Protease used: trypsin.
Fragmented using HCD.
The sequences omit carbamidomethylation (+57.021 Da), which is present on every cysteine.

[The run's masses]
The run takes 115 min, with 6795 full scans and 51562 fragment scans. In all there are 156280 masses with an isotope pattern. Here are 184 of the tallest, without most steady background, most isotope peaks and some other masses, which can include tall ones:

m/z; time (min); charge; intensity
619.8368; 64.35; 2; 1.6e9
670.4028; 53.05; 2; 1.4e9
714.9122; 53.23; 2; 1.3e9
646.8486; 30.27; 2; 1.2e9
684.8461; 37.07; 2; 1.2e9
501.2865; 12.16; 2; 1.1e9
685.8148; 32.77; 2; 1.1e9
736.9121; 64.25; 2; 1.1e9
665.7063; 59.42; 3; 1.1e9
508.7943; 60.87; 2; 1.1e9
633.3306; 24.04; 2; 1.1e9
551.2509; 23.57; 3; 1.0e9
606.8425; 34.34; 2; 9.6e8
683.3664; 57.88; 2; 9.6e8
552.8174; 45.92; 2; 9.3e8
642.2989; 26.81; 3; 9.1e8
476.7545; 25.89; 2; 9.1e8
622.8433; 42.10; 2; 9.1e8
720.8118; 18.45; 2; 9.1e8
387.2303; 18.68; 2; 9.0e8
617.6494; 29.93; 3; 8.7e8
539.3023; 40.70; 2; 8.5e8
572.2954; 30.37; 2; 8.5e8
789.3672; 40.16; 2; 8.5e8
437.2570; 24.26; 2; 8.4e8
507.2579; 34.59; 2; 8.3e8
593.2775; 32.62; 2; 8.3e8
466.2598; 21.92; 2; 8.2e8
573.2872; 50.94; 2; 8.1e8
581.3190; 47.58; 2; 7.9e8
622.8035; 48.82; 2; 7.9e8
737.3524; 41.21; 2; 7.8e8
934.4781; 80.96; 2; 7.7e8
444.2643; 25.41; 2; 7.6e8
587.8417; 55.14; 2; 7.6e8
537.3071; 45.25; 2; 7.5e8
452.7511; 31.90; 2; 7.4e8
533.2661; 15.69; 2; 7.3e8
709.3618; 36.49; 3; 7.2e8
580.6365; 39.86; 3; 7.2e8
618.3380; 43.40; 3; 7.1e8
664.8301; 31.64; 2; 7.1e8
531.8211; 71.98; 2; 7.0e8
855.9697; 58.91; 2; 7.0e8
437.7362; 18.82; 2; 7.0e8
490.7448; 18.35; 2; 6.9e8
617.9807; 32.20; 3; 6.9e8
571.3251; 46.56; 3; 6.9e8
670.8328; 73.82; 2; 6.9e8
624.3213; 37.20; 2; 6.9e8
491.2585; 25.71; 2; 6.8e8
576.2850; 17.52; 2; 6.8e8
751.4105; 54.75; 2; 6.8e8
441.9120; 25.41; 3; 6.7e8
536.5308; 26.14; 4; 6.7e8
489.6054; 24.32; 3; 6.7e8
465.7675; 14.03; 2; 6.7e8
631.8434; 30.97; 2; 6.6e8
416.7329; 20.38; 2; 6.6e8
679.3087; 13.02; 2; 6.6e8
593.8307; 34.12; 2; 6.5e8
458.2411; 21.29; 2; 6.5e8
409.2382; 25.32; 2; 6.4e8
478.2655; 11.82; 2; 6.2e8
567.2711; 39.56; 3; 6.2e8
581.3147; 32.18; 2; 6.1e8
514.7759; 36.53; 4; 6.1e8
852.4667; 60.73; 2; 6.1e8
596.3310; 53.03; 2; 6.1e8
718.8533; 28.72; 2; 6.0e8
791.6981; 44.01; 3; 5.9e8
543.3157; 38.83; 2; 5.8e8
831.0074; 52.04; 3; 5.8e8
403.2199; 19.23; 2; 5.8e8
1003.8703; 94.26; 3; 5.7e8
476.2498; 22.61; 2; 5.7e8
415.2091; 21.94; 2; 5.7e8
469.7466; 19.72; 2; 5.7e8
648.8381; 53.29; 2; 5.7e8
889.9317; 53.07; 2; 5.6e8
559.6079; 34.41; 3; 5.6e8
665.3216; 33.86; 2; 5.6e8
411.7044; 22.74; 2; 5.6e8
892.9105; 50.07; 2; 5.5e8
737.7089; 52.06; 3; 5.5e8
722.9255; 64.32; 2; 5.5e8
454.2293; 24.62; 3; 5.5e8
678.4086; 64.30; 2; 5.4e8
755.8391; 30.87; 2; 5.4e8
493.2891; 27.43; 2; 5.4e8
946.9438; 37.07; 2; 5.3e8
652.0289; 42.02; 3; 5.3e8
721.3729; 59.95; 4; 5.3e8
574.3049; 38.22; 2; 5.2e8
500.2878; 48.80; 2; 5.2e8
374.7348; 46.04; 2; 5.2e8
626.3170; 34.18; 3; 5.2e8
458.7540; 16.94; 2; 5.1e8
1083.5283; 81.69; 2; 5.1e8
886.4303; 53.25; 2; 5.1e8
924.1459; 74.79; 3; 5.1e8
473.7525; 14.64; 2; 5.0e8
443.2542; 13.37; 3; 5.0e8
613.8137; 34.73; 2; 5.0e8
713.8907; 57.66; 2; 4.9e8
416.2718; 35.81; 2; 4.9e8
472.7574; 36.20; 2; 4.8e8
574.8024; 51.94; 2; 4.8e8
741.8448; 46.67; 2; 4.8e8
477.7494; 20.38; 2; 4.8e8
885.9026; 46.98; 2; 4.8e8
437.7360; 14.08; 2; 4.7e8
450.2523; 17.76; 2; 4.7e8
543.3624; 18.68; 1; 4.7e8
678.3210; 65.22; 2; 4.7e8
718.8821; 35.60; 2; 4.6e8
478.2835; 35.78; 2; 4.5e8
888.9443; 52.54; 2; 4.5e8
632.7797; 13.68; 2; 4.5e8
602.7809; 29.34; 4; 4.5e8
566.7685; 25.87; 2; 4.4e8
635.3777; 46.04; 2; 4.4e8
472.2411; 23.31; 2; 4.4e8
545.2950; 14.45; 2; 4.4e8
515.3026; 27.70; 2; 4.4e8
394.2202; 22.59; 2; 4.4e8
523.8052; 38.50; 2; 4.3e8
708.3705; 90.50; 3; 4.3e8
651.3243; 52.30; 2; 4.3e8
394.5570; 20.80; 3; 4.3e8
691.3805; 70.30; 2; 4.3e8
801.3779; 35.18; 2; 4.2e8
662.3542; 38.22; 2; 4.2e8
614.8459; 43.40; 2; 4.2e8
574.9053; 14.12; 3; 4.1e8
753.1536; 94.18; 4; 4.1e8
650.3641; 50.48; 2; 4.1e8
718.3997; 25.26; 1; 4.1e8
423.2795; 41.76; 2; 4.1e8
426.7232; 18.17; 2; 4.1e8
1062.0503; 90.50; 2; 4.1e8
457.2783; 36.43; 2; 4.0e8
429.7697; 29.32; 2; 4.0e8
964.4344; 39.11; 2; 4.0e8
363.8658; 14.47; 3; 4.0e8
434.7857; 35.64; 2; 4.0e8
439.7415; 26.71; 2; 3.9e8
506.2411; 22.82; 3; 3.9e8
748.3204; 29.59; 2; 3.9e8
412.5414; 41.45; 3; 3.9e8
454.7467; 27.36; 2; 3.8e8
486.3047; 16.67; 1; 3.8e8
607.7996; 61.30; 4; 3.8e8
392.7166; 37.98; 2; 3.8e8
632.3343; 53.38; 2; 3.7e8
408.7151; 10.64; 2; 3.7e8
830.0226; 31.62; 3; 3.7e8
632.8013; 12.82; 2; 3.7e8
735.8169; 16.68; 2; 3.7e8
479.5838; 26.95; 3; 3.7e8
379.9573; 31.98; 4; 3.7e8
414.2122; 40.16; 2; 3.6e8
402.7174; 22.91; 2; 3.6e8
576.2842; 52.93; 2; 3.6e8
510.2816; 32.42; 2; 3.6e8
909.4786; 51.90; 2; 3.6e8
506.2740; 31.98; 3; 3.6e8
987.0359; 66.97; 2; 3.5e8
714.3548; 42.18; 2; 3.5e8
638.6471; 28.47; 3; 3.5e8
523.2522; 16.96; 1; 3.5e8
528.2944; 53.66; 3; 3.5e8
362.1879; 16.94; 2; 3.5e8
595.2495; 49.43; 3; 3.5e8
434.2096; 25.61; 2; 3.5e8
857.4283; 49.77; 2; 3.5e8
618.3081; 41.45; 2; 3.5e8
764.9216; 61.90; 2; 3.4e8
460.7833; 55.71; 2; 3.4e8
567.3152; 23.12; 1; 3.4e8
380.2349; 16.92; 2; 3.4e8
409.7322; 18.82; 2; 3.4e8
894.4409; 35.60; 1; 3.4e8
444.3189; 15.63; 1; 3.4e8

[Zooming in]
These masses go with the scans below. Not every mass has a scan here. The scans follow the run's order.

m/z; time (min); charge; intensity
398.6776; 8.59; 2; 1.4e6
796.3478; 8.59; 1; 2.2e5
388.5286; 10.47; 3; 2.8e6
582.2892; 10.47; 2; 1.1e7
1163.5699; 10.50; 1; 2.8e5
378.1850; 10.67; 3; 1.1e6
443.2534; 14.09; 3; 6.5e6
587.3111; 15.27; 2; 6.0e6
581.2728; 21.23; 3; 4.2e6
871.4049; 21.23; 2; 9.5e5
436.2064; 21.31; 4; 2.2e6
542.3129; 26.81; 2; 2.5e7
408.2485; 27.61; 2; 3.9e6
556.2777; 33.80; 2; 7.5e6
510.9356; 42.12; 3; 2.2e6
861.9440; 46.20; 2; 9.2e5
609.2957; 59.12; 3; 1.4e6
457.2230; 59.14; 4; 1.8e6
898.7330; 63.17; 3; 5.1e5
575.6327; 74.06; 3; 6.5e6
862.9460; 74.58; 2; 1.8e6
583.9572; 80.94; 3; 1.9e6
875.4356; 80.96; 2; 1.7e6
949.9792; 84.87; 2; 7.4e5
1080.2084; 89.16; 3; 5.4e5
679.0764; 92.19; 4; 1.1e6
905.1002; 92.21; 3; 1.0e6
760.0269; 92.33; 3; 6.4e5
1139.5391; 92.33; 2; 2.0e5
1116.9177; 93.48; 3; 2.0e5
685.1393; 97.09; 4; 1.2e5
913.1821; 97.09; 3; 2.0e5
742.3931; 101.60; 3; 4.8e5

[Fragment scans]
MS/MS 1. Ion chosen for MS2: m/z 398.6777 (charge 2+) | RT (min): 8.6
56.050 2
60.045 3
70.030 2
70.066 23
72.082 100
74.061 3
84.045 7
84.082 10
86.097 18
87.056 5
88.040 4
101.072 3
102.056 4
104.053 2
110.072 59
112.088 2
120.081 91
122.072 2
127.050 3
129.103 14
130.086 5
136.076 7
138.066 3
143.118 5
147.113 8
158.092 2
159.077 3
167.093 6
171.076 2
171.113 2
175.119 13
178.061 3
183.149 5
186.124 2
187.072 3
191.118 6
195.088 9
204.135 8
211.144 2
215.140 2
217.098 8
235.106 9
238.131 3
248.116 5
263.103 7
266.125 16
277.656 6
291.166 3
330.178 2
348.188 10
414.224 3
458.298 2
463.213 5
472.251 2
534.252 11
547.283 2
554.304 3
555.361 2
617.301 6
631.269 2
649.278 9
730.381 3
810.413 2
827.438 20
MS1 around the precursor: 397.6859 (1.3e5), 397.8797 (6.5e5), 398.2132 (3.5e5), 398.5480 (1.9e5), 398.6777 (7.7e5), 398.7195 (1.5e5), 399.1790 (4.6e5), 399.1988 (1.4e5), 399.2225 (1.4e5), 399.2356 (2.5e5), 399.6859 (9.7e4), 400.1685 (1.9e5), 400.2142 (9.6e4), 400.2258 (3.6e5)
Labelled peaks: {"147.11": "y1 +K", "204.14": "y2 +G", "291.17": "y3 +S", "348.19": "y4 +G", "463.21": "y5 +D", "534.25": "y6 +A", "649.28": "y7 +D", "263.10": "b2 +FD", "129.10": "y1-H2O", "130.09": "y1-NH3", "186.12": "y2-H2O", "330.18": "y4-H2O", "631.27": "y7-H2O", "235.11": "a2", "60.05": "immonium S", "84.08": "immonium K-NH3", "88.04": "immonium D", "120.08": "immonium F"}
Top candidate: FDADGSGK
Reliability: 99%

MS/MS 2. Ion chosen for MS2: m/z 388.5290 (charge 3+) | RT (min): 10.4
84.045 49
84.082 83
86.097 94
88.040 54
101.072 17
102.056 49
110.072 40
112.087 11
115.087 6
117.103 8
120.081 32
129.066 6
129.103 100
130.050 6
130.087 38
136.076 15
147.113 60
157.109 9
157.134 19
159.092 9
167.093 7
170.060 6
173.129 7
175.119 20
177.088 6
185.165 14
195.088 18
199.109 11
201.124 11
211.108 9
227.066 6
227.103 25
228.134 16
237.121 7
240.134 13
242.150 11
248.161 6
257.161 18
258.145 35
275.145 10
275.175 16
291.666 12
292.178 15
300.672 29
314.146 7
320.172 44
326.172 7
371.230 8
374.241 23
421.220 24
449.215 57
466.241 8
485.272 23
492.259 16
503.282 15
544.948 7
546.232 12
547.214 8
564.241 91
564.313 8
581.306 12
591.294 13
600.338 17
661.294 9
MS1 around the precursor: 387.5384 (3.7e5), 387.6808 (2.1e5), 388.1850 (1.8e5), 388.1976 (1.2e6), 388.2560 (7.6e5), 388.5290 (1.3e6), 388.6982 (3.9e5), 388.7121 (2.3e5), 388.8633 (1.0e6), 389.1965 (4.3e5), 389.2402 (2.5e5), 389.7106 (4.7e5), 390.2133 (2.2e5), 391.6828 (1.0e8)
Labelled peaks: {"147.11": "y1 +K", "275.18": "y2 +Q", "374.24": "y3 +V", "503.28": "y4 +E", "600.34": "y5 +P", "300.67": "y5(2+)", "320.17": "b2 +RY", "449.22": "b3 +E", "564.24": "b4 +D", "661.29": "b5 +P", "129.10": "y1-H2O", "130.09": "y1-NH3", "257.16": "y2-H2O", "258.15": "y2-NH3", "485.27": "y4-H2O", "291.67": "y5-H2O(2+)", "546.23": "b4-H2O", "547.21": "b4-NH3", "292.18": "a2", "421.22": "a3", "326.17": "internal PEV", "84.05": "immonium E-H2O", "84.08": "immonium K-NH3", "88.04": "immonium D", "101.07": "immonium Q", "102.06": "immonium E", "112.09": "immonium R-NH3", "136.08": "immonium Y"}
Top candidate: RYEDPEVQK
Reliability: 99%

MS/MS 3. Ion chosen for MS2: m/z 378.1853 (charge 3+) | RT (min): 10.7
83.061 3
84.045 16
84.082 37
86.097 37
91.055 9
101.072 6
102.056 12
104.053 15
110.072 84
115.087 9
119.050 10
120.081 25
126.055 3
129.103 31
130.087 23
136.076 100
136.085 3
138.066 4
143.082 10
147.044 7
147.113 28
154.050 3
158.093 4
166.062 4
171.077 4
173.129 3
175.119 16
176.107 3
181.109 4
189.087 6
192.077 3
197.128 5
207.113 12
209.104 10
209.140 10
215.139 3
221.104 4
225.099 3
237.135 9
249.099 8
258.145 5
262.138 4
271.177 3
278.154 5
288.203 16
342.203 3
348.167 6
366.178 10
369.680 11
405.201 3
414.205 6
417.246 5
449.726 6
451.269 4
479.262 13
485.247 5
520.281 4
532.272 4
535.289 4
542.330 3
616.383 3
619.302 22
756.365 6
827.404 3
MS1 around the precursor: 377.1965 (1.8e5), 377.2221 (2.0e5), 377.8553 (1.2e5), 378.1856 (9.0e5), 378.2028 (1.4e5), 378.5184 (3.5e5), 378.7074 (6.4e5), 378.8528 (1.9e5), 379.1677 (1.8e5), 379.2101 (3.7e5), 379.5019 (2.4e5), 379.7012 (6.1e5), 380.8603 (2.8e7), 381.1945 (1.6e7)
Labelled peaks: {"175.12": "y1 +R", "288.20": "y2 +I", "417.25": "y3 +E", "532.27": "y4 +D", "619.30": "y5 +S", "756.37": "y6 +H", "827.40": "y7 +A", "414.21": "y7(2+)", "449.73": "y8(2+) +A", "485.25": "y9(2+) +A", "158.09": "y1-NH3", "271.18": "y2-NH3", "369.68": "y6-H2O(2+)", "405.20": "y7-H2O(2+)", "207.11": "a2", "278.15": "a3", "115.09": "internal AA-CO", "143.08": "internal AA", "181.11": "internal AH-CO", "209.10": "internal AH", "225.10": "internal HS", "84.05": "immonium E-H2O", "86.10": "immonium L/I", "102.06": "immonium E", "110.07": "immonium H", "136.08": "immonium Y"}
Top candidate: YAAAHSDEIR
Reliability: 99%

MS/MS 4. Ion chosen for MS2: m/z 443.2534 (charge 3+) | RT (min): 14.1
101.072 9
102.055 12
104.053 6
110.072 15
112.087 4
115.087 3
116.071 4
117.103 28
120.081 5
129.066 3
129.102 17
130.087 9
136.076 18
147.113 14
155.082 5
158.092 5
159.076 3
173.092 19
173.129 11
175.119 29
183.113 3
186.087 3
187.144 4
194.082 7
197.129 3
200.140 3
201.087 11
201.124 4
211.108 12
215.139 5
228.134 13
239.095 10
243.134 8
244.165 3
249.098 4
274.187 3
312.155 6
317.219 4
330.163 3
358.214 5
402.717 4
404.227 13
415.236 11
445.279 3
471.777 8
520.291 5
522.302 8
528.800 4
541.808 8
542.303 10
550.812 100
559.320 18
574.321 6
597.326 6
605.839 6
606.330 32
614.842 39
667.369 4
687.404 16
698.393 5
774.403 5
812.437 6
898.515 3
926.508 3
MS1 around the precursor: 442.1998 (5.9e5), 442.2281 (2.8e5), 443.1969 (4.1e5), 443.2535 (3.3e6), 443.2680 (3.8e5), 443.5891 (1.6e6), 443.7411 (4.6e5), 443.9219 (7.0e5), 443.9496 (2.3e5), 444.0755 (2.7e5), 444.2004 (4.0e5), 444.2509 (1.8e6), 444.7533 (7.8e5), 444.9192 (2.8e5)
Labelled peaks: {"175.12": "y1 +R", "274.19": "y2 +V", "559.32": "y5 +PTS", "358.21": "y6(2+) +R", "415.24": "y7(2+) +N", "471.78": "y8(2+) +L", "522.30": "y9(2+) +T", "550.81": "y10(2+) +G", "614.84": "y11(2+) +Q", "228.13": "b2 +VQ", "158.09": "y1-NH3", "698.39": "y6-NH3", "812.44": "y7-NH3", "541.81": "y10-H2O(2+)", "605.84": "y11-H2O(2+)", "606.33": "y11-NH3(2+)", "211.11": "b2-NH3", "200.14": "a2", "159.08": "internal GT", "186.09": "internal QG", "187.14": "internal TL-CO", "197.13": "internal TL-H2O", "215.14": "internal TL", "101.07": "immonium Q", "112.09": "immonium R-NH3"}
Top candidate: VQGTLNRPTSVR
Reliability: 99%

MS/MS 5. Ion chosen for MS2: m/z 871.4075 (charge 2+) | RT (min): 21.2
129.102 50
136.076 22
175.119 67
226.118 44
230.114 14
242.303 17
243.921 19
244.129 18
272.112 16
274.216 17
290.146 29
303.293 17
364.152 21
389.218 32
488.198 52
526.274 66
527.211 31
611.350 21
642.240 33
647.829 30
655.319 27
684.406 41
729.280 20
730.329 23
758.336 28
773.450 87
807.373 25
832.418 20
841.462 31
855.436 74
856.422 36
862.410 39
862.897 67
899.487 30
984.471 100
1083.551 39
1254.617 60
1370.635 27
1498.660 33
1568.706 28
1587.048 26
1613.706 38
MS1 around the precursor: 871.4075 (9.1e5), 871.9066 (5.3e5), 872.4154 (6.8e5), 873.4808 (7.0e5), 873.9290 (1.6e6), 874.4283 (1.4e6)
Labelled peaks: {"175.12": "y1 +R", "290.15": "y2 +D", "389.22": "y3 +V", "526.27": "y4 +H", "655.32": "y5 +E", "855.44": "y7 +SI", "984.47": "y8 +E", "1083.55": "y9 +V", "1254.62": "y11 +GN", "1498.66": "y13 +ED", "1613.71": "y14 +D", "244.13": "b2 +KD", "488.20": "b4 +ED", "758.34": "b7 +GNV", "226.12": "b2-H2O", "527.21": "b5-H2O", "642.24": "b6-NH3", "862.41": "prec-H2O(2+)", "862.90": "prec-NH3(2+)"}
Top candidate: KDEDGNVESIEHVDR
Reliability: 99%

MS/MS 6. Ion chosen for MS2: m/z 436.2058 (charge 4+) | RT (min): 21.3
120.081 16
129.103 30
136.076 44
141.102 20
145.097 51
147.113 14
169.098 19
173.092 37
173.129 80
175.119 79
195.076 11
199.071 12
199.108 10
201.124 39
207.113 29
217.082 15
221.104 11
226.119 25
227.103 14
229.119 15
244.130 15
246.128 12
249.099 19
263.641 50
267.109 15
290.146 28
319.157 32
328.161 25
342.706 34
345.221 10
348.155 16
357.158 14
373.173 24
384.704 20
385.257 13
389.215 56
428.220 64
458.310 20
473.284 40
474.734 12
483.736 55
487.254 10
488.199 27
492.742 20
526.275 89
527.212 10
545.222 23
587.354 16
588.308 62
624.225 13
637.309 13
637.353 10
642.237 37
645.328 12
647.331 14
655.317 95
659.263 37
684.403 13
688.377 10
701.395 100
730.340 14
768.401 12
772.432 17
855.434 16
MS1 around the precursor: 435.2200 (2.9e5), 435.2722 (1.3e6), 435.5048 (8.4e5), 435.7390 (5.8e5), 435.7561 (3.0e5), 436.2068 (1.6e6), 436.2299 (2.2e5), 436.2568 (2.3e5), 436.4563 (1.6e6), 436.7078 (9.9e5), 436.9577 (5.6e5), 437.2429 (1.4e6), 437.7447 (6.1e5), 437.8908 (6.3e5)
The same neutral mass as scan 5, in a different charge state and at about the same time. The peaks in common include that scan's b2, b4, y1, y2, y3, y4, y5 and y7.
Labelled peaks: {"175.12": "y1 +R", "290.15": "y2 +D", "389.22": "y3 +V", "526.28": "y4 +H", "263.64": "y4(2+)", "655.32": "y5 +E", "328.16": "y5(2+)", "768.40": "y6 +I", "384.70": "y6(2+)", "855.43": "y7 +S", "428.22": "y7(2+)", "492.74": "y8(2+) +E", "244.13": "b2 +KD", "373.17": "b3 +E", "488.20": "b4 +D", "545.22": "b5 +G", "659.26": "b6 +N", "637.31": "y5-H2O", "319.16": "y5-H2O(2+)", "483.74": "y8-H2O(2+)", "226.12": "b2-H2O", "227.10": "b2-NH3", "527.21": "b5-H2O", "642.24": "b6-NH3", "173.13": "internal SI-CO", "199.07": "internal ES-H2O", "201.12": "internal SI", "217.08": "internal ES", "229.12": "internal VE", "249.10": "internal EH-H2O", "267.11": "internal EH"}
Top candidate: KDEDGNVESIEHVDR
Reliability: 99%

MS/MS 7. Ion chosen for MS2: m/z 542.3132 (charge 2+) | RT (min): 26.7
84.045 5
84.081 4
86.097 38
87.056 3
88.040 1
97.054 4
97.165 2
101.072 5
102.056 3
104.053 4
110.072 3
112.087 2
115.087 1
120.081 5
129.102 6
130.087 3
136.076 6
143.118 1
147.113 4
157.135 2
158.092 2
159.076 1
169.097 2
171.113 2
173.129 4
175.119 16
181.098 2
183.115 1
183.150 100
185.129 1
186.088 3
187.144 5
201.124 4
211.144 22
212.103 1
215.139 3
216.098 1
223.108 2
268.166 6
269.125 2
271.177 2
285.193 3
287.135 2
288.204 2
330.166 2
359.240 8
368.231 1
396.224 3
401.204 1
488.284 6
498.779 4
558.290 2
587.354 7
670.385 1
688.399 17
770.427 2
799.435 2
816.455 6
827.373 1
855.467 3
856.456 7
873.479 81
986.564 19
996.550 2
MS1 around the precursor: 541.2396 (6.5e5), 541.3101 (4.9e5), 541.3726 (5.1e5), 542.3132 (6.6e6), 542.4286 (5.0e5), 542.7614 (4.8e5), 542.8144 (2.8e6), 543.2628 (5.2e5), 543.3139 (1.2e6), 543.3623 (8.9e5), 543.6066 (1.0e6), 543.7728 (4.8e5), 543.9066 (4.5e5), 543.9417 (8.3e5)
Labelled peaks: {"175.12": "y1 +R", "288.20": "y2 +I", "359.24": "y3 +A", "488.28": "y4 +E", "587.35": "y5 +V", "688.40": "y6 +T", "816.46": "y7 +Q", "873.48": "y8 +G", "986.56": "y9 +I", "211.14": "b2 +PI", "268.17": "b3 +G", "396.22": "b4 +Q", "158.09": "y1-NH3", "271.18": "y2-NH3", "670.39": "y6-H2O", "799.44": "y7-NH3", "855.47": "y8-H2O", "856.46": "y8-NH3", "183.15": "a2", "368.23": "a4", "143.12": "internal IG-CO", "157.14": "internal AI-CO", "171.11": "internal IG", "173.13": "internal TV-CO", "183.12": "internal TV-H2O", "185.13": "internal AI", "186.09": "internal GQ", "201.12": "internal TV", "269.13": "internal GQT-H2O", "287.14": "internal GQT", "330.17": "internal TVE", "401.20": "internal TVEA", "84.05": "immonium E-H2O", "86.10": "immonium L/I", "101.07": "immonium Q", "102.06": "immonium E", "112.09": "immonium R-NH3"}
Top candidate: PIGQTVEAIR
Reliability: 99%

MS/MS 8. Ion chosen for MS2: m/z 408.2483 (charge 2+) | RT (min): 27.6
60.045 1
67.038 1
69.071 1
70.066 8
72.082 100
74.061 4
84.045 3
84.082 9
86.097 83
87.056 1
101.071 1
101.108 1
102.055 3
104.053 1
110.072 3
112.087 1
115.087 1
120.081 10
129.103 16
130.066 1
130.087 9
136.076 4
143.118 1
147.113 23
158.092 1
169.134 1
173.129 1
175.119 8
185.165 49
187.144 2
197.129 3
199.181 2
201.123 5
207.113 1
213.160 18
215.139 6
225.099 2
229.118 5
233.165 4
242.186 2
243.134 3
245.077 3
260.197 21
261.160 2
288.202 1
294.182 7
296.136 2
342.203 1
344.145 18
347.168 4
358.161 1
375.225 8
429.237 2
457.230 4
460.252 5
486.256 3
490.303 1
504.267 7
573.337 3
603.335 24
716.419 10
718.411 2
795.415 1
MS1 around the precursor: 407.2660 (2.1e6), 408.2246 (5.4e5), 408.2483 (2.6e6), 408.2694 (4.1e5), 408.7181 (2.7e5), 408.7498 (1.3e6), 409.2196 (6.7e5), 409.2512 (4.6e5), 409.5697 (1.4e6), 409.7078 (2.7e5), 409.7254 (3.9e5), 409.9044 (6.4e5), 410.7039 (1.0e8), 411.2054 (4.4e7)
Labelled peaks: {"147.11": "y1 +K", "260.20": "y2 +L", "375.23": "y3 +D", "504.27": "y4 +E", "603.34": "y5 +V", "716.42": "y6 +L", "213.16": "b2 +VL", "129.10": "y1-H2O", "130.09": "y1-NH3", "242.19": "y2-H2O", "486.26": "y4-H2O", "185.17": "a2", "201.12": "internal VE-CO", "229.12": "internal VE", "245.08": "internal ED", "342.20": "internal LVE", "344.15": "internal VED", "358.16": "internal EDL", "457.23": "internal LVED", "72.08": "immonium V", "84.05": "immonium E-H2O", "84.08": "immonium K-NH3", "86.10": "immonium L/I", "101.11": "immonium K", "102.06": "immonium E"}
Top candidate: VLVEDLK
Reliability: 99%

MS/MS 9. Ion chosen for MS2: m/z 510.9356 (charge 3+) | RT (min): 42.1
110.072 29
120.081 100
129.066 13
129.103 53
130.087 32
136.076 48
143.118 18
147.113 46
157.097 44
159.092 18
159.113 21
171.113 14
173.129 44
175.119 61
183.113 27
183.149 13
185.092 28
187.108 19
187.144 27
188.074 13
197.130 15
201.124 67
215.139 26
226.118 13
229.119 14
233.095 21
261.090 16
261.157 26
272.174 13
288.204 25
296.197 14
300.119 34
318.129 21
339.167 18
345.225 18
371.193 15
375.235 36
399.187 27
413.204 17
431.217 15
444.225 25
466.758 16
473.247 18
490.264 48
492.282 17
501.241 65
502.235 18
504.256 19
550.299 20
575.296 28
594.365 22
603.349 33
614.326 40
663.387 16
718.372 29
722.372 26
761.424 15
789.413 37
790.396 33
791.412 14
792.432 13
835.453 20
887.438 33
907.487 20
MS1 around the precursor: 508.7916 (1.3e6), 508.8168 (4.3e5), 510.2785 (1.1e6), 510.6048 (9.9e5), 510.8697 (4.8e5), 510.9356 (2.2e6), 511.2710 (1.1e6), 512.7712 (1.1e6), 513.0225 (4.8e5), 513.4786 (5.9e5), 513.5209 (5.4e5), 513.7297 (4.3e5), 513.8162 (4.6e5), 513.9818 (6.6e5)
Labelled peaks: {"175.12": "y1 +R", "288.20": "y2 +L", "375.24": "y3 +S", "490.26": "y4 +D", "603.35": "y5 +I", "718.37": "y6 +D", "789.41": "y7 +A", "501.24": "b4", "614.33": "b5 +L", "473.25": "a4", "371.19": "internal ELQ"}
Top candidate: TRNELQADIDSLR
Reliability: 99%

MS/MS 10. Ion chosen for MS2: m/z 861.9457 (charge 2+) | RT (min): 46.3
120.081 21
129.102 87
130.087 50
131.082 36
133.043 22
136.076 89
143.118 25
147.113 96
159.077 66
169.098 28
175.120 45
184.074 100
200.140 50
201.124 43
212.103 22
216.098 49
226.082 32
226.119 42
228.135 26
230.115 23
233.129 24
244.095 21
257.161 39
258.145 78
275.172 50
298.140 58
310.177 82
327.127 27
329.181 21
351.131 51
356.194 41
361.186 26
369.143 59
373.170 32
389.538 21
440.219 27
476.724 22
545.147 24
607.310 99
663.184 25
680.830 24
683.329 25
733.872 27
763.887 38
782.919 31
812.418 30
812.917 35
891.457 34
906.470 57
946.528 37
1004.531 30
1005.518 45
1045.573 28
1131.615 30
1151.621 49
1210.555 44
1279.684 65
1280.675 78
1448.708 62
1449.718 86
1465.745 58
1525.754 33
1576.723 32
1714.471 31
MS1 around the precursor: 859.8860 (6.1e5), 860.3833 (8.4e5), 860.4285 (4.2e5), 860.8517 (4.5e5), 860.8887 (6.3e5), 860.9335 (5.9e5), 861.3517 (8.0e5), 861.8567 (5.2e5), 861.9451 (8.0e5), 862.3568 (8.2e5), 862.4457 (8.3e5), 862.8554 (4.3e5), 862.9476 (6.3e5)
Labelled peaks: {"147.11": "y1 +K", "275.17": "y2 +Q", "891.46": "y7", "1151.62": "y9 +FI", "1279.68": "y11 +GA", "1465.75": "y13 +DA", "782.92": "y14(2+) +V", "159.08": "b2 +SA", "258.15": "b3 +V", "373.17": "b4 +D", "1448.71": "b14", "129.10": "y1-H2O", "130.09": "y1-NH3", "257.16": "y2-H2O", "131.08": "a2", "244.10": "internal DAG", "120.08": "immonium F", "1449.72": "b14 M+1"}
Top candidate: SAVDAGAFIRPTFDQK
Reliability: 99%

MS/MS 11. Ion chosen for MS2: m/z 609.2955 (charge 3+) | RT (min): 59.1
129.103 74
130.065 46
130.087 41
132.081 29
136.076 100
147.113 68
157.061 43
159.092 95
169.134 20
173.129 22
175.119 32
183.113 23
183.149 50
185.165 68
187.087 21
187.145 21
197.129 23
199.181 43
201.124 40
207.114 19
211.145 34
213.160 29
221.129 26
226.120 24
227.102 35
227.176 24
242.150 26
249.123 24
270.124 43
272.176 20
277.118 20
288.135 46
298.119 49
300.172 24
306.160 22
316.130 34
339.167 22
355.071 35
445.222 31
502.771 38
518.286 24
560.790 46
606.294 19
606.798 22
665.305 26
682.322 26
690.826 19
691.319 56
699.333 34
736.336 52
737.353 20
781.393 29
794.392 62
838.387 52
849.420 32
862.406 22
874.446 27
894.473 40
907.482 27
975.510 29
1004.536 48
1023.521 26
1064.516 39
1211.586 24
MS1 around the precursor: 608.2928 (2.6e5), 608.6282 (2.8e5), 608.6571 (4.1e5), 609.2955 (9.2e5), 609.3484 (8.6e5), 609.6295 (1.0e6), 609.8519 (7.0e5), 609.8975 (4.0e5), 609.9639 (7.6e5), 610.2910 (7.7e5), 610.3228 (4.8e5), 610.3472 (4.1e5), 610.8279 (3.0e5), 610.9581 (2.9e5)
Labelled peaks: {"147.11": "y1 +K", "207.11": "y3(2+) +EH", "665.31": "y5 +HD", "736.34": "y6 +A", "849.42": "y7 +I", "1064.52": "y9 +SQ", "1211.59": "y10 +F", "606.29": "y10(2+)", "699.33": "y11(2+) +W", "316.13": "b2 +EW", "129.10": "y1-H2O", "130.09": "y1-NH3", "690.83": "y11-NH3(2+)", "298.12": "b2-H2O", "288.14": "a2", "159.09": "immonium W", "606.80": "y10(2+) M+1"}
Top candidate: EWIWFSQIAHDEHK
Reliability: 99%

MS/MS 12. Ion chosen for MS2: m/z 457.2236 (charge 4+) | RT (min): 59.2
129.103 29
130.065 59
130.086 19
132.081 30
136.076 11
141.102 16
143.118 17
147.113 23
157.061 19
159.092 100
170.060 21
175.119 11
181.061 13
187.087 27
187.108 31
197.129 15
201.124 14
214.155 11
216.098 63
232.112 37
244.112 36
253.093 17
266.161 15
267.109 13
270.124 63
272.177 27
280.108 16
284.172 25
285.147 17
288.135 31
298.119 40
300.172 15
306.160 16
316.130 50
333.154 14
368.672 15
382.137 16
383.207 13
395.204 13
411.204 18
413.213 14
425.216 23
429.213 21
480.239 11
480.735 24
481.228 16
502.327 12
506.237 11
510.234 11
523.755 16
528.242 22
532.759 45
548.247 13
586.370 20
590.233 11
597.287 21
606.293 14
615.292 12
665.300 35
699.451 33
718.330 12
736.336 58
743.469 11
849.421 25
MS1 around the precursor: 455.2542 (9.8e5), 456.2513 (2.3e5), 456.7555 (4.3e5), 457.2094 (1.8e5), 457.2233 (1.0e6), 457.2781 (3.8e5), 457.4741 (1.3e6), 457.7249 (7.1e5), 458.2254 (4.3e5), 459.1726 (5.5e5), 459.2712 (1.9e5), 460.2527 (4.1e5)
The same neutral mass as scan 11, in a different charge state and at about the same time. Shared peaks include that scan's b2, y1, y5, y6, y7 and y10(2+).
Labelled peaks: {"147.11": "y1 +K", "284.17": "y2 +H", "413.21": "y3 +E", "528.24": "y4 +D", "665.30": "y5 +H", "333.15": "y5(2+)", "736.34": "y6 +A", "368.67": "y6(2+)", "849.42": "y7 +I", "425.22": "y7(2+)", "532.76": "y9(2+) +SQ", "606.29": "y10(2+) +F", "316.13": "b2 +EW", "429.21": "b3 +I", "615.29": "b4 +W", "129.10": "y1-H2O", "130.09": "y1-NH3", "266.16": "y2-H2O", "395.20": "y3-H2O", "510.23": "y4-H2O", "718.33": "y6-H2O", "480.24": "y8-H2O(2+)", "480.74": "y8-NH3(2+)", "523.76": "y9-H2O(2+)", "298.12": "b2-H2O", "411.20": "b3-H2O", "597.29": "b4-H2O", "288.14": "a2", "216.10": "internal SQ", "253.09": "internal HD", "267.11": "internal EH", "272.18": "internal WI-CO", "300.17": "internal WI", "382.14": "internal HDE", "159.09": "immonium W"}
Top candidate: EWIWFSQIAHDEHK
Reliability: 99%

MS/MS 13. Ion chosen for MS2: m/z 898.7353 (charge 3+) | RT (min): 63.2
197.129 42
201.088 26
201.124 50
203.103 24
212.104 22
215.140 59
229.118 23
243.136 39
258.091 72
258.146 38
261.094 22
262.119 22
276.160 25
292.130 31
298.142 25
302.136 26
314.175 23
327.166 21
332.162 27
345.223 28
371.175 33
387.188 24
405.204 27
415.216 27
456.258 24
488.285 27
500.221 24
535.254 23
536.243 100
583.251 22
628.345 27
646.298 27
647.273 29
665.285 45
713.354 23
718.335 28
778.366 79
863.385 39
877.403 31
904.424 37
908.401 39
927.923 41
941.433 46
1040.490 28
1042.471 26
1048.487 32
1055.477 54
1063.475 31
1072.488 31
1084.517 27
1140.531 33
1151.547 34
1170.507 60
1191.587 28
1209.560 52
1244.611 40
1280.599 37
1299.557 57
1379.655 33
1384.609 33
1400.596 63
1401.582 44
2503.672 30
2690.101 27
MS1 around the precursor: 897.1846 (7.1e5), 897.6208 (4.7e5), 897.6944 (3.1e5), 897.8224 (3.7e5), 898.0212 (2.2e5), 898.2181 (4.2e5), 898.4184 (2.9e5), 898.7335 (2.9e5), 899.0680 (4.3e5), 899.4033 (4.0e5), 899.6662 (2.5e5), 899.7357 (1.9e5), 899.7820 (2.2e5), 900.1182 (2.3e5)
Labelled peaks: {"276.16": "y2 +EK", "405.20": "y3 +E", "203.10": "y3(2+)", "536.24": "y4 +M", "665.29": "y5 +E", "778.37": "y6 +L", "941.43": "y7 +Y", "1055.48": "y8 +N", "1170.51": "y9 +D", "1299.56": "y10 +E", "1400.60": "y11 +T", "201.12": "b2 +SL", "535.25": "b5 +NGY", "258.15": "y2-H2O", "387.19": "y3-H2O", "647.27": "y5-H2O", "298.14": "b3-NH3", "371.18": "internal PCL"}
Top candidate: SLNGYQFNPCLTEDNYLEMEEK
Reliability: 99%

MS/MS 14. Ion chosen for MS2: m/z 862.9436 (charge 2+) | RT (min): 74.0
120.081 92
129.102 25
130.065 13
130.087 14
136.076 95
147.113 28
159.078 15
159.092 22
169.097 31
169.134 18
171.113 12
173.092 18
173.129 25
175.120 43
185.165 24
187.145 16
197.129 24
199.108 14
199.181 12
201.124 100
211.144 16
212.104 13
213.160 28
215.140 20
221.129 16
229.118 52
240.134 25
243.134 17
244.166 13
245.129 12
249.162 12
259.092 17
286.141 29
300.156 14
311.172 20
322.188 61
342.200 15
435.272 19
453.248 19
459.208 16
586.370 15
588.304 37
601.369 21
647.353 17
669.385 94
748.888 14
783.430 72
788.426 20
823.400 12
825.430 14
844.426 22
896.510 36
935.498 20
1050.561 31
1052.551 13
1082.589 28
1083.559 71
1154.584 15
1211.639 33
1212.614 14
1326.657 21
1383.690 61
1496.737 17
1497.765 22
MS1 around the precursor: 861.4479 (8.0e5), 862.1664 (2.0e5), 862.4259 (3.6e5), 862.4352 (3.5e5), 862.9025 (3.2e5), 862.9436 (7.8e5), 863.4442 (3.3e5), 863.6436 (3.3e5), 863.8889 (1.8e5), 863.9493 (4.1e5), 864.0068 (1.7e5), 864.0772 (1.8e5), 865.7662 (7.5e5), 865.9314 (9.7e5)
Labelled peaks: {"175.12": "y1 +R", "322.19": "y2 +F", "435.27": "y3 +L", "669.39": "y5 +PH", "783.43": "y6 +N", "896.51": "y7 +L", "1082.59": "y8 +W", "1211.64": "y9 +E", "1326.66": "y10 +D", "1383.69": "y11 +G", "748.89": "y12(2+) +L", "229.12": "b2 +DI", "342.20": "b3 +L", "201.12": "a2", "171.11": "internal LG", "212.10": "internal NP", "286.14": "internal LGD", "120.08": "immonium F", "159.09": "immonium W"}
Top candidate: DILGDEWLNPHLFR
Reliability: 99%

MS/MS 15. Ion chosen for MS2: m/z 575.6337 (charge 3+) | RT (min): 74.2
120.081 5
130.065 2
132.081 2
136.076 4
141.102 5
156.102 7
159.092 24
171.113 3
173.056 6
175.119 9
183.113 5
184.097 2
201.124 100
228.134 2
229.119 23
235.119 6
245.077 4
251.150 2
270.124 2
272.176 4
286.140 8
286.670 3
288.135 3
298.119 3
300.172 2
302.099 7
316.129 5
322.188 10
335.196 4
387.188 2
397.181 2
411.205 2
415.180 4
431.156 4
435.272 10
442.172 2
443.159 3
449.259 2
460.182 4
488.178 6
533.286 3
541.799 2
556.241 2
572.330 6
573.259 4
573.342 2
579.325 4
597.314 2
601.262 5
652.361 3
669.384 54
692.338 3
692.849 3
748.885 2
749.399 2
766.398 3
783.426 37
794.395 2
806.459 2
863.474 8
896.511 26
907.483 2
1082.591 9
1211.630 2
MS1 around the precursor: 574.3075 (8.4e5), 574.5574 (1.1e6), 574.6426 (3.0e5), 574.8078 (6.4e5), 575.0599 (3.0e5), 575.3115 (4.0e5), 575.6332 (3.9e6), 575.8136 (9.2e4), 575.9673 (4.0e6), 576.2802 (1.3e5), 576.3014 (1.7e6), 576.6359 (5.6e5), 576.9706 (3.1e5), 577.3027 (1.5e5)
Same neutral mass as scan 14, in a different charge state and at about the same time. Shared peaks include that scan's y2, y3, y5, y6, y7, y8, y9 and y12(2+).
Labelled peaks: {"175.12": "y1 +R", "322.19": "y2 +F", "435.27": "y3 +L", "572.33": "y4 +H", "286.67": "y4(2+)", "669.38": "y5 +P", "335.20": "y5(2+)", "783.43": "y6 +N", "896.51": "y7 +L", "1082.59": "y8 +W", "541.80": "y8(2+)", "1211.63": "y9 +E", "692.34": "y11(2+) +GD", "748.89": "y12(2+) +L", "229.12": "b2 +DI", "652.36": "y5-NH3", "766.40": "y6-NH3", "533.29": "y8-NH3(2+)", "597.31": "y9-H2O(2+)", "201.12": "a2", "171.11": "internal LG", "173.06": "internal GD", "228.13": "internal LN", "235.12": "internal PH", "245.08": "internal DE", "251.15": "internal HL", "272.18": "internal WL-CO", "286.14": "internal LGD", "288.14": "internal EW-CO", "298.12": "internal EW-H2O", "300.17": "internal WL", "302.10": "internal GDE", "316.13": "internal EW", "415.18": "internal LGDE", "431.16": "internal DEW", "488.18": "internal GDEW", "120.08": "immonium F", "159.09": "immonium W"}
Top candidate: DILGDEWLNPHLFR
Reliability: 99%

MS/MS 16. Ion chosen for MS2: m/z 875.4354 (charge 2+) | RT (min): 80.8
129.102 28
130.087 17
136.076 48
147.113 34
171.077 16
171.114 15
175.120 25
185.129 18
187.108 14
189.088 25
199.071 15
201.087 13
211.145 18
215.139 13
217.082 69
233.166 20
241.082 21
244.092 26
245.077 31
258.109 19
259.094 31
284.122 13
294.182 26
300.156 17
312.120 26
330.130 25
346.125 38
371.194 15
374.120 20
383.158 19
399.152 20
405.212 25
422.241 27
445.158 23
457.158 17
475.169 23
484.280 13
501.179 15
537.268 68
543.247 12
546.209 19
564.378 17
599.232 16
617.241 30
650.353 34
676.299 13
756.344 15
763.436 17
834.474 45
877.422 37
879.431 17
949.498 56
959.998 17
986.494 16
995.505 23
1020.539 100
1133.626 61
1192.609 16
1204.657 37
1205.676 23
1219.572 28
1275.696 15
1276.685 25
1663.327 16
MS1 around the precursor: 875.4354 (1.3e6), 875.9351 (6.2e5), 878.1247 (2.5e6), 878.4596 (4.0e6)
Labelled peaks: {"147.11": "y1 +K", "294.18": "y2 +F", "422.24": "y3 +Q", "537.27": "y4 +D", "650.35": "y5 +I", "763.44": "y6 +L", "834.47": "y7 +A", "949.50": "y8 +D", "1020.54": "y9 +A", "1133.63": "y10 +L", "1204.66": "y11 +A", "1275.70": "y12 +A", "217.08": "b2 +TD", "346.13": "b3 +E", "475.17": "b4 +E", "546.21": "b5 +A", "617.24": "b6 +A", "129.10": "y1-H2O", "130.09": "y1-NH3", "405.21": "y3-NH3", "199.07": "b2-H2O", "457.16": "b4-H2O", "599.23": "b6-H2O", "189.09": "a2", "185.13": "internal AL", "201.09": "internal EA", "241.08": "internal EE-H2O", "244.09": "internal DQ", "245.08": "internal DE", "258.11": "internal ADA", "259.09": "internal EE", "300.16": "internal LAD", "312.12": "internal EEA-H2O", "330.13": "internal EEA", "371.19": "internal ALAD", "374.12": "internal DEE", "445.16": "internal DEEA"}
Top candidate: TDEEAALADALIDQFK
Reliability: 99%

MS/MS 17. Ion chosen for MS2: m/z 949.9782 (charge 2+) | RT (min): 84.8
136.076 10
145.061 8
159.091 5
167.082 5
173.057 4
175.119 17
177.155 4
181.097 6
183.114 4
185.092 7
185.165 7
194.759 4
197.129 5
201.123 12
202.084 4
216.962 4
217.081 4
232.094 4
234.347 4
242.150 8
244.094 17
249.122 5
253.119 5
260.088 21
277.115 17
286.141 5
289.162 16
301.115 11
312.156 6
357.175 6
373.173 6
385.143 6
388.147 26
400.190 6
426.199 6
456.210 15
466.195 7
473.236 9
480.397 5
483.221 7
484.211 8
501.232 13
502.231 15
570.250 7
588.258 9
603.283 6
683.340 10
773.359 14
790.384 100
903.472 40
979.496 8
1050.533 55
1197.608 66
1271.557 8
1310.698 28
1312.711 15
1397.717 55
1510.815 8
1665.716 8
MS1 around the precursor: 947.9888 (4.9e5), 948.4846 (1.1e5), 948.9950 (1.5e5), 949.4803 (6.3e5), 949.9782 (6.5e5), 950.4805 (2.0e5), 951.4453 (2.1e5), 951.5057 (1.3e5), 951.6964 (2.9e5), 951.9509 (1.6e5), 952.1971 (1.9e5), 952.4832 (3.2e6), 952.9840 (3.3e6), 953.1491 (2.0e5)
Labelled peaks: none
Top candidate: not identified

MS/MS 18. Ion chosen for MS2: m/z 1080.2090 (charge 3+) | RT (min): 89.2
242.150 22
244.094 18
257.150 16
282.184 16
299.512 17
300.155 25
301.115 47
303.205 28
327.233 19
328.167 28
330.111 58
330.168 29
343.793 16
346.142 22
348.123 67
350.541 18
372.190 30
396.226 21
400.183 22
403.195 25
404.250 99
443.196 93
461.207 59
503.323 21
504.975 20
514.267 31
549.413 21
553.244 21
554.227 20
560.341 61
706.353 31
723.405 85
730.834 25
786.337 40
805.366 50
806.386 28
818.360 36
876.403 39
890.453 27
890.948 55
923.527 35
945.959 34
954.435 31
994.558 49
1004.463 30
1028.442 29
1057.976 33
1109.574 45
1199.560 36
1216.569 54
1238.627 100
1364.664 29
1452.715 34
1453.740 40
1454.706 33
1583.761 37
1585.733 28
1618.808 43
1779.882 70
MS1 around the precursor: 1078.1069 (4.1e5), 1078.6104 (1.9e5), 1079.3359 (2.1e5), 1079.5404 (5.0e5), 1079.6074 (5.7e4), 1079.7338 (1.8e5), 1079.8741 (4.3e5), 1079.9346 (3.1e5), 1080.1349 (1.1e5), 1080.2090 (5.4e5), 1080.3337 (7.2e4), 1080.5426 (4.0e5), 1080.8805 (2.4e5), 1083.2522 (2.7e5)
Labelled peaks: none
Top candidate: not identified

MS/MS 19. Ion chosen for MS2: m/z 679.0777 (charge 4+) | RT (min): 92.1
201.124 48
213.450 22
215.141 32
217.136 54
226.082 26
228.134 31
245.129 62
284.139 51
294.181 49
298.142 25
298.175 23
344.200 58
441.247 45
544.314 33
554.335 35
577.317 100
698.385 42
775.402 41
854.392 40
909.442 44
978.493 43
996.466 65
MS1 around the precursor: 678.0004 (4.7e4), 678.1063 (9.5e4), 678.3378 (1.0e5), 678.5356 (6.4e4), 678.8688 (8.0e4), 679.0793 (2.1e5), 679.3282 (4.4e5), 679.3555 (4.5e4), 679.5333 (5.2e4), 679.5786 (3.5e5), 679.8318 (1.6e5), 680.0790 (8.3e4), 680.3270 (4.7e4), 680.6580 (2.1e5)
Labelled peaks: {"294.18": "y2 +FK", "577.32": "y4 +PW", "909.44": "y7 +SNM", "996.47": "y8 +S", "245.13": "b2 +PF", "344.20": "b3 +V", "441.25": "b4 +P", "554.34": "b5 +I", "698.39": "b7 +SG", "217.14": "a2", "201.12": "internal IS", "284.14": "internal PW", "298.18": "internal PIS"}
Top candidate: PFVPISGFNGDNMLEVSSNMPWFK
Reliability: 90%

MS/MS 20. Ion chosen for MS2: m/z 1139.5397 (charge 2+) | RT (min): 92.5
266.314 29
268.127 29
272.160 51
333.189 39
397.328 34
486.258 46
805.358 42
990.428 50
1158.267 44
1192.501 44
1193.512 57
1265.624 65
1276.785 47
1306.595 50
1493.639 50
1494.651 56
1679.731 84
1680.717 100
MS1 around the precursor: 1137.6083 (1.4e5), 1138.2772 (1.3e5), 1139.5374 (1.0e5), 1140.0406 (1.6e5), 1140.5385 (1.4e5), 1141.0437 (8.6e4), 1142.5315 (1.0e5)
Labelled peaks: {"333.19": "y3 +GTR", "805.36": "y8", "990.43": "y10 +NA", "1192.50": "y12 +MA", "1493.64": "y15 +GML", "1679.73": "y16 +W", "272.16": "b3 +SAI", "486.26": "b5 +VD", "1193.51": "y12 M+1", "1494.65": "y15 M+1"}
Top candidate: SAIVDIWGMLMANAGGNEDGTR
Reliability: 90%

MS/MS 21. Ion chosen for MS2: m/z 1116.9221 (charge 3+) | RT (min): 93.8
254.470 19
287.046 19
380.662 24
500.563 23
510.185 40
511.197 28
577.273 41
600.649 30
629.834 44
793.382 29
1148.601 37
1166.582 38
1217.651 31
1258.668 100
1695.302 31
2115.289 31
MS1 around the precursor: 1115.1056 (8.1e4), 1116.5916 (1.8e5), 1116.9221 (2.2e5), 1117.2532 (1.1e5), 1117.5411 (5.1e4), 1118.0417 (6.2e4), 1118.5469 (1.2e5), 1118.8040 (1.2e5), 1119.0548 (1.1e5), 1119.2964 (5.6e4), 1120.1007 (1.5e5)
Labelled peaks: {"577.27": "y5", "1258.67": "y11", "629.83": "y11(2+)", "1166.58": "b11", "510.19": "b5-NH3", "793.38": "b8-NH3"}
Top candidate: QPEDGIIGLGWPALAVNQQTPPLFNLMNQGK at M+2
Reliability: 55%

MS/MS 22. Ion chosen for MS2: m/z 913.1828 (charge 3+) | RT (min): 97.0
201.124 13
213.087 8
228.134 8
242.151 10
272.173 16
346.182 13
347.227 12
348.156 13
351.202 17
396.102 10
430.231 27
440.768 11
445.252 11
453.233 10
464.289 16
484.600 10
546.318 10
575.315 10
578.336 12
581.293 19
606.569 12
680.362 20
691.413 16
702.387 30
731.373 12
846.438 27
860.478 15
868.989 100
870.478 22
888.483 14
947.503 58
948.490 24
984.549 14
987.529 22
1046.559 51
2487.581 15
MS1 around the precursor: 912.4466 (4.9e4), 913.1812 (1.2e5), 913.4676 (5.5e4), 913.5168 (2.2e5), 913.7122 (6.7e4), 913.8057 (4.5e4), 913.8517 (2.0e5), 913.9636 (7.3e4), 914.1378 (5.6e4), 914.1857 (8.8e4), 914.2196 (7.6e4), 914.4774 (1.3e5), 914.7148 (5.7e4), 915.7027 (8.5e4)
Labelled peaks: {"346.18": "y3 +GNR", "445.25": "y4 +V", "702.39": "y7 +GSL", "846.44": "y9 +GS", "947.50": "y10 +T", "1046.56": "y11 +V", "868.99": "y18(2+)", "348.16": "b3 +FAE", "888.48": "b9", "860.48": "y18-NH3(2+)", "870.48": "b9-H2O", "201.12": "internal LS", "228.13": "internal IN", "242.15": "internal LAG", "351.20": "internal PPGV", "464.29": "internal PPGVI"}
Top candidate: FAELSVLAGIPPGVINIVTGSGSLVGNR
Reliability: 90%

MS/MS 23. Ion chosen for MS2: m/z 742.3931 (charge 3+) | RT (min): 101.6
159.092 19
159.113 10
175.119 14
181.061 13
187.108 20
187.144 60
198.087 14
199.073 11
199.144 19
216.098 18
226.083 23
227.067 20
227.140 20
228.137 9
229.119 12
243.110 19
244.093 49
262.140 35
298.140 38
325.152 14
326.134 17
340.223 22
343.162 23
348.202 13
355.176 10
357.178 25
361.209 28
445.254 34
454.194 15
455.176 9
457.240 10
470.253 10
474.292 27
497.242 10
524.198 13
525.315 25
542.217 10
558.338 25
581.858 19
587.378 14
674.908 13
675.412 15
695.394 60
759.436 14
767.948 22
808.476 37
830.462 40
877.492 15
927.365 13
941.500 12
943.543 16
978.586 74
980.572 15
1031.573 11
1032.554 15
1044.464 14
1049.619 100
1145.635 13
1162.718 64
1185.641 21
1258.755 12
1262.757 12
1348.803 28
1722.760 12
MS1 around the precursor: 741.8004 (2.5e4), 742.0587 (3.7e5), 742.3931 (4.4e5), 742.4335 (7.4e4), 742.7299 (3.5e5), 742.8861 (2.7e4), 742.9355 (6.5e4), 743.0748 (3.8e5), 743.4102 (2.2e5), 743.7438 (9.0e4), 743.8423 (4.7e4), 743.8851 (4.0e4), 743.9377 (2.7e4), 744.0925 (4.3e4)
Labelled peaks: {"175.12": "y1 +R", "445.25": "y4 +GNV", "558.34": "y5 +L", "695.39": "y6 +H", "348.20": "y6(2+)", "808.48": "y7 +I", "978.59": "y9 +GL", "1049.62": "y10 +A", "525.32": "y10(2+)", "1162.72": "y11 +I", "581.86": "y11(2+)", "1348.80": "y13 +SV", "674.91": "y13(2+)", "767.95": "y14(2+) +W", "941.50": "y17(2+) +ESM", "244.09": "b2 +QD", "343.16": "b3 +V", "759.44": "y14-NH3(2+)", "226.08": "b2-H2O", "227.07": "b2-NH3", "325.15": "b3-H2O", "326.13": "b3-NH3", "454.19": "b4-H2O", "455.18": "b4-NH3", "542.22": "b5-NH3", "1044.46": "b9-H2O", "216.10": "a2", "159.11": "internal SV-CO", "187.11": "internal SV", "229.12": "internal VE", "159.09": "immonium W", "675.41": "y13(2+) M+1"}
Top candidate: QDVESMWSVIAGLIHLGNVR at M+1
Reliability: 99%

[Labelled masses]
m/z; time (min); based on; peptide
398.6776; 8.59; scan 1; FDADGSGK
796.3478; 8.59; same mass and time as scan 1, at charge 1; FDADGSGK
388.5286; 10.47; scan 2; RYEDPEVQK
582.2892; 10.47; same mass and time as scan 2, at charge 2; RYEDPEVQK
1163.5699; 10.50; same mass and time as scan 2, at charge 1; RYEDPEVQK
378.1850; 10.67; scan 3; YAAAHSDEIR
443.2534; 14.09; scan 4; VQGTLNRPTSVR
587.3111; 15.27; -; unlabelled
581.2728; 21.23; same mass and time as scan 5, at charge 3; KDEDGNVESIEHVDR
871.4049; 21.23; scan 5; KDEDGNVESIEHVDR
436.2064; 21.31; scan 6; KDEDGNVESIEHVDR
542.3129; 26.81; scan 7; PIGQTVEAIR
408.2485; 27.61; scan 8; VLVEDLK
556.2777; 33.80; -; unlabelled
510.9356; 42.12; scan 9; TRNELQADIDSLR
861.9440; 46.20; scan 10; SAVDAGAFIRPTFDQK
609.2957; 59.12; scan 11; EWIWFSQIAHDEHK
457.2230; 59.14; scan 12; EWIWFSQIAHDEHK
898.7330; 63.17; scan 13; SLNGYQFNPCLTEDNYLEMEEK
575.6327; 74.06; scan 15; DILGDEWLNPHLFR
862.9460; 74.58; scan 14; DILGDEWLNPHLFR
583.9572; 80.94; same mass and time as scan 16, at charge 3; TDEEAALADALIDQFK
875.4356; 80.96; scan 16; TDEEAALADALIDQFK
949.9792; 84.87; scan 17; unlabelled
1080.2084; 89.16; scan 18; unlabelled
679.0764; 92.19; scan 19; PFVPISGFNGDNMLEVSSNMPWFK
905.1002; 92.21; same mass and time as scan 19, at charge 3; PFVPISGFNGDNMLEVSSNMPWFK
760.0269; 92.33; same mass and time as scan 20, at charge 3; SAIVDIWGMLMANAGGNEDGTR
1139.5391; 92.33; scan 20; SAIVDIWGMLMANAGGNEDGTR
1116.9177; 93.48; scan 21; QPEDGIIGLGWPALAVNQQTPPLFNLMNQGK at M+2 (uncertain)
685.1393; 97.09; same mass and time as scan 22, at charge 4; FAELSVLAGIPPGVINIVTGSGSLVGNR
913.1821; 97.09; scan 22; FAELSVLAGIPPGVINIVTGSGSLVGNR
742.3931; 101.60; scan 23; QDVESMWSVIAGLIHLGNVR at M+1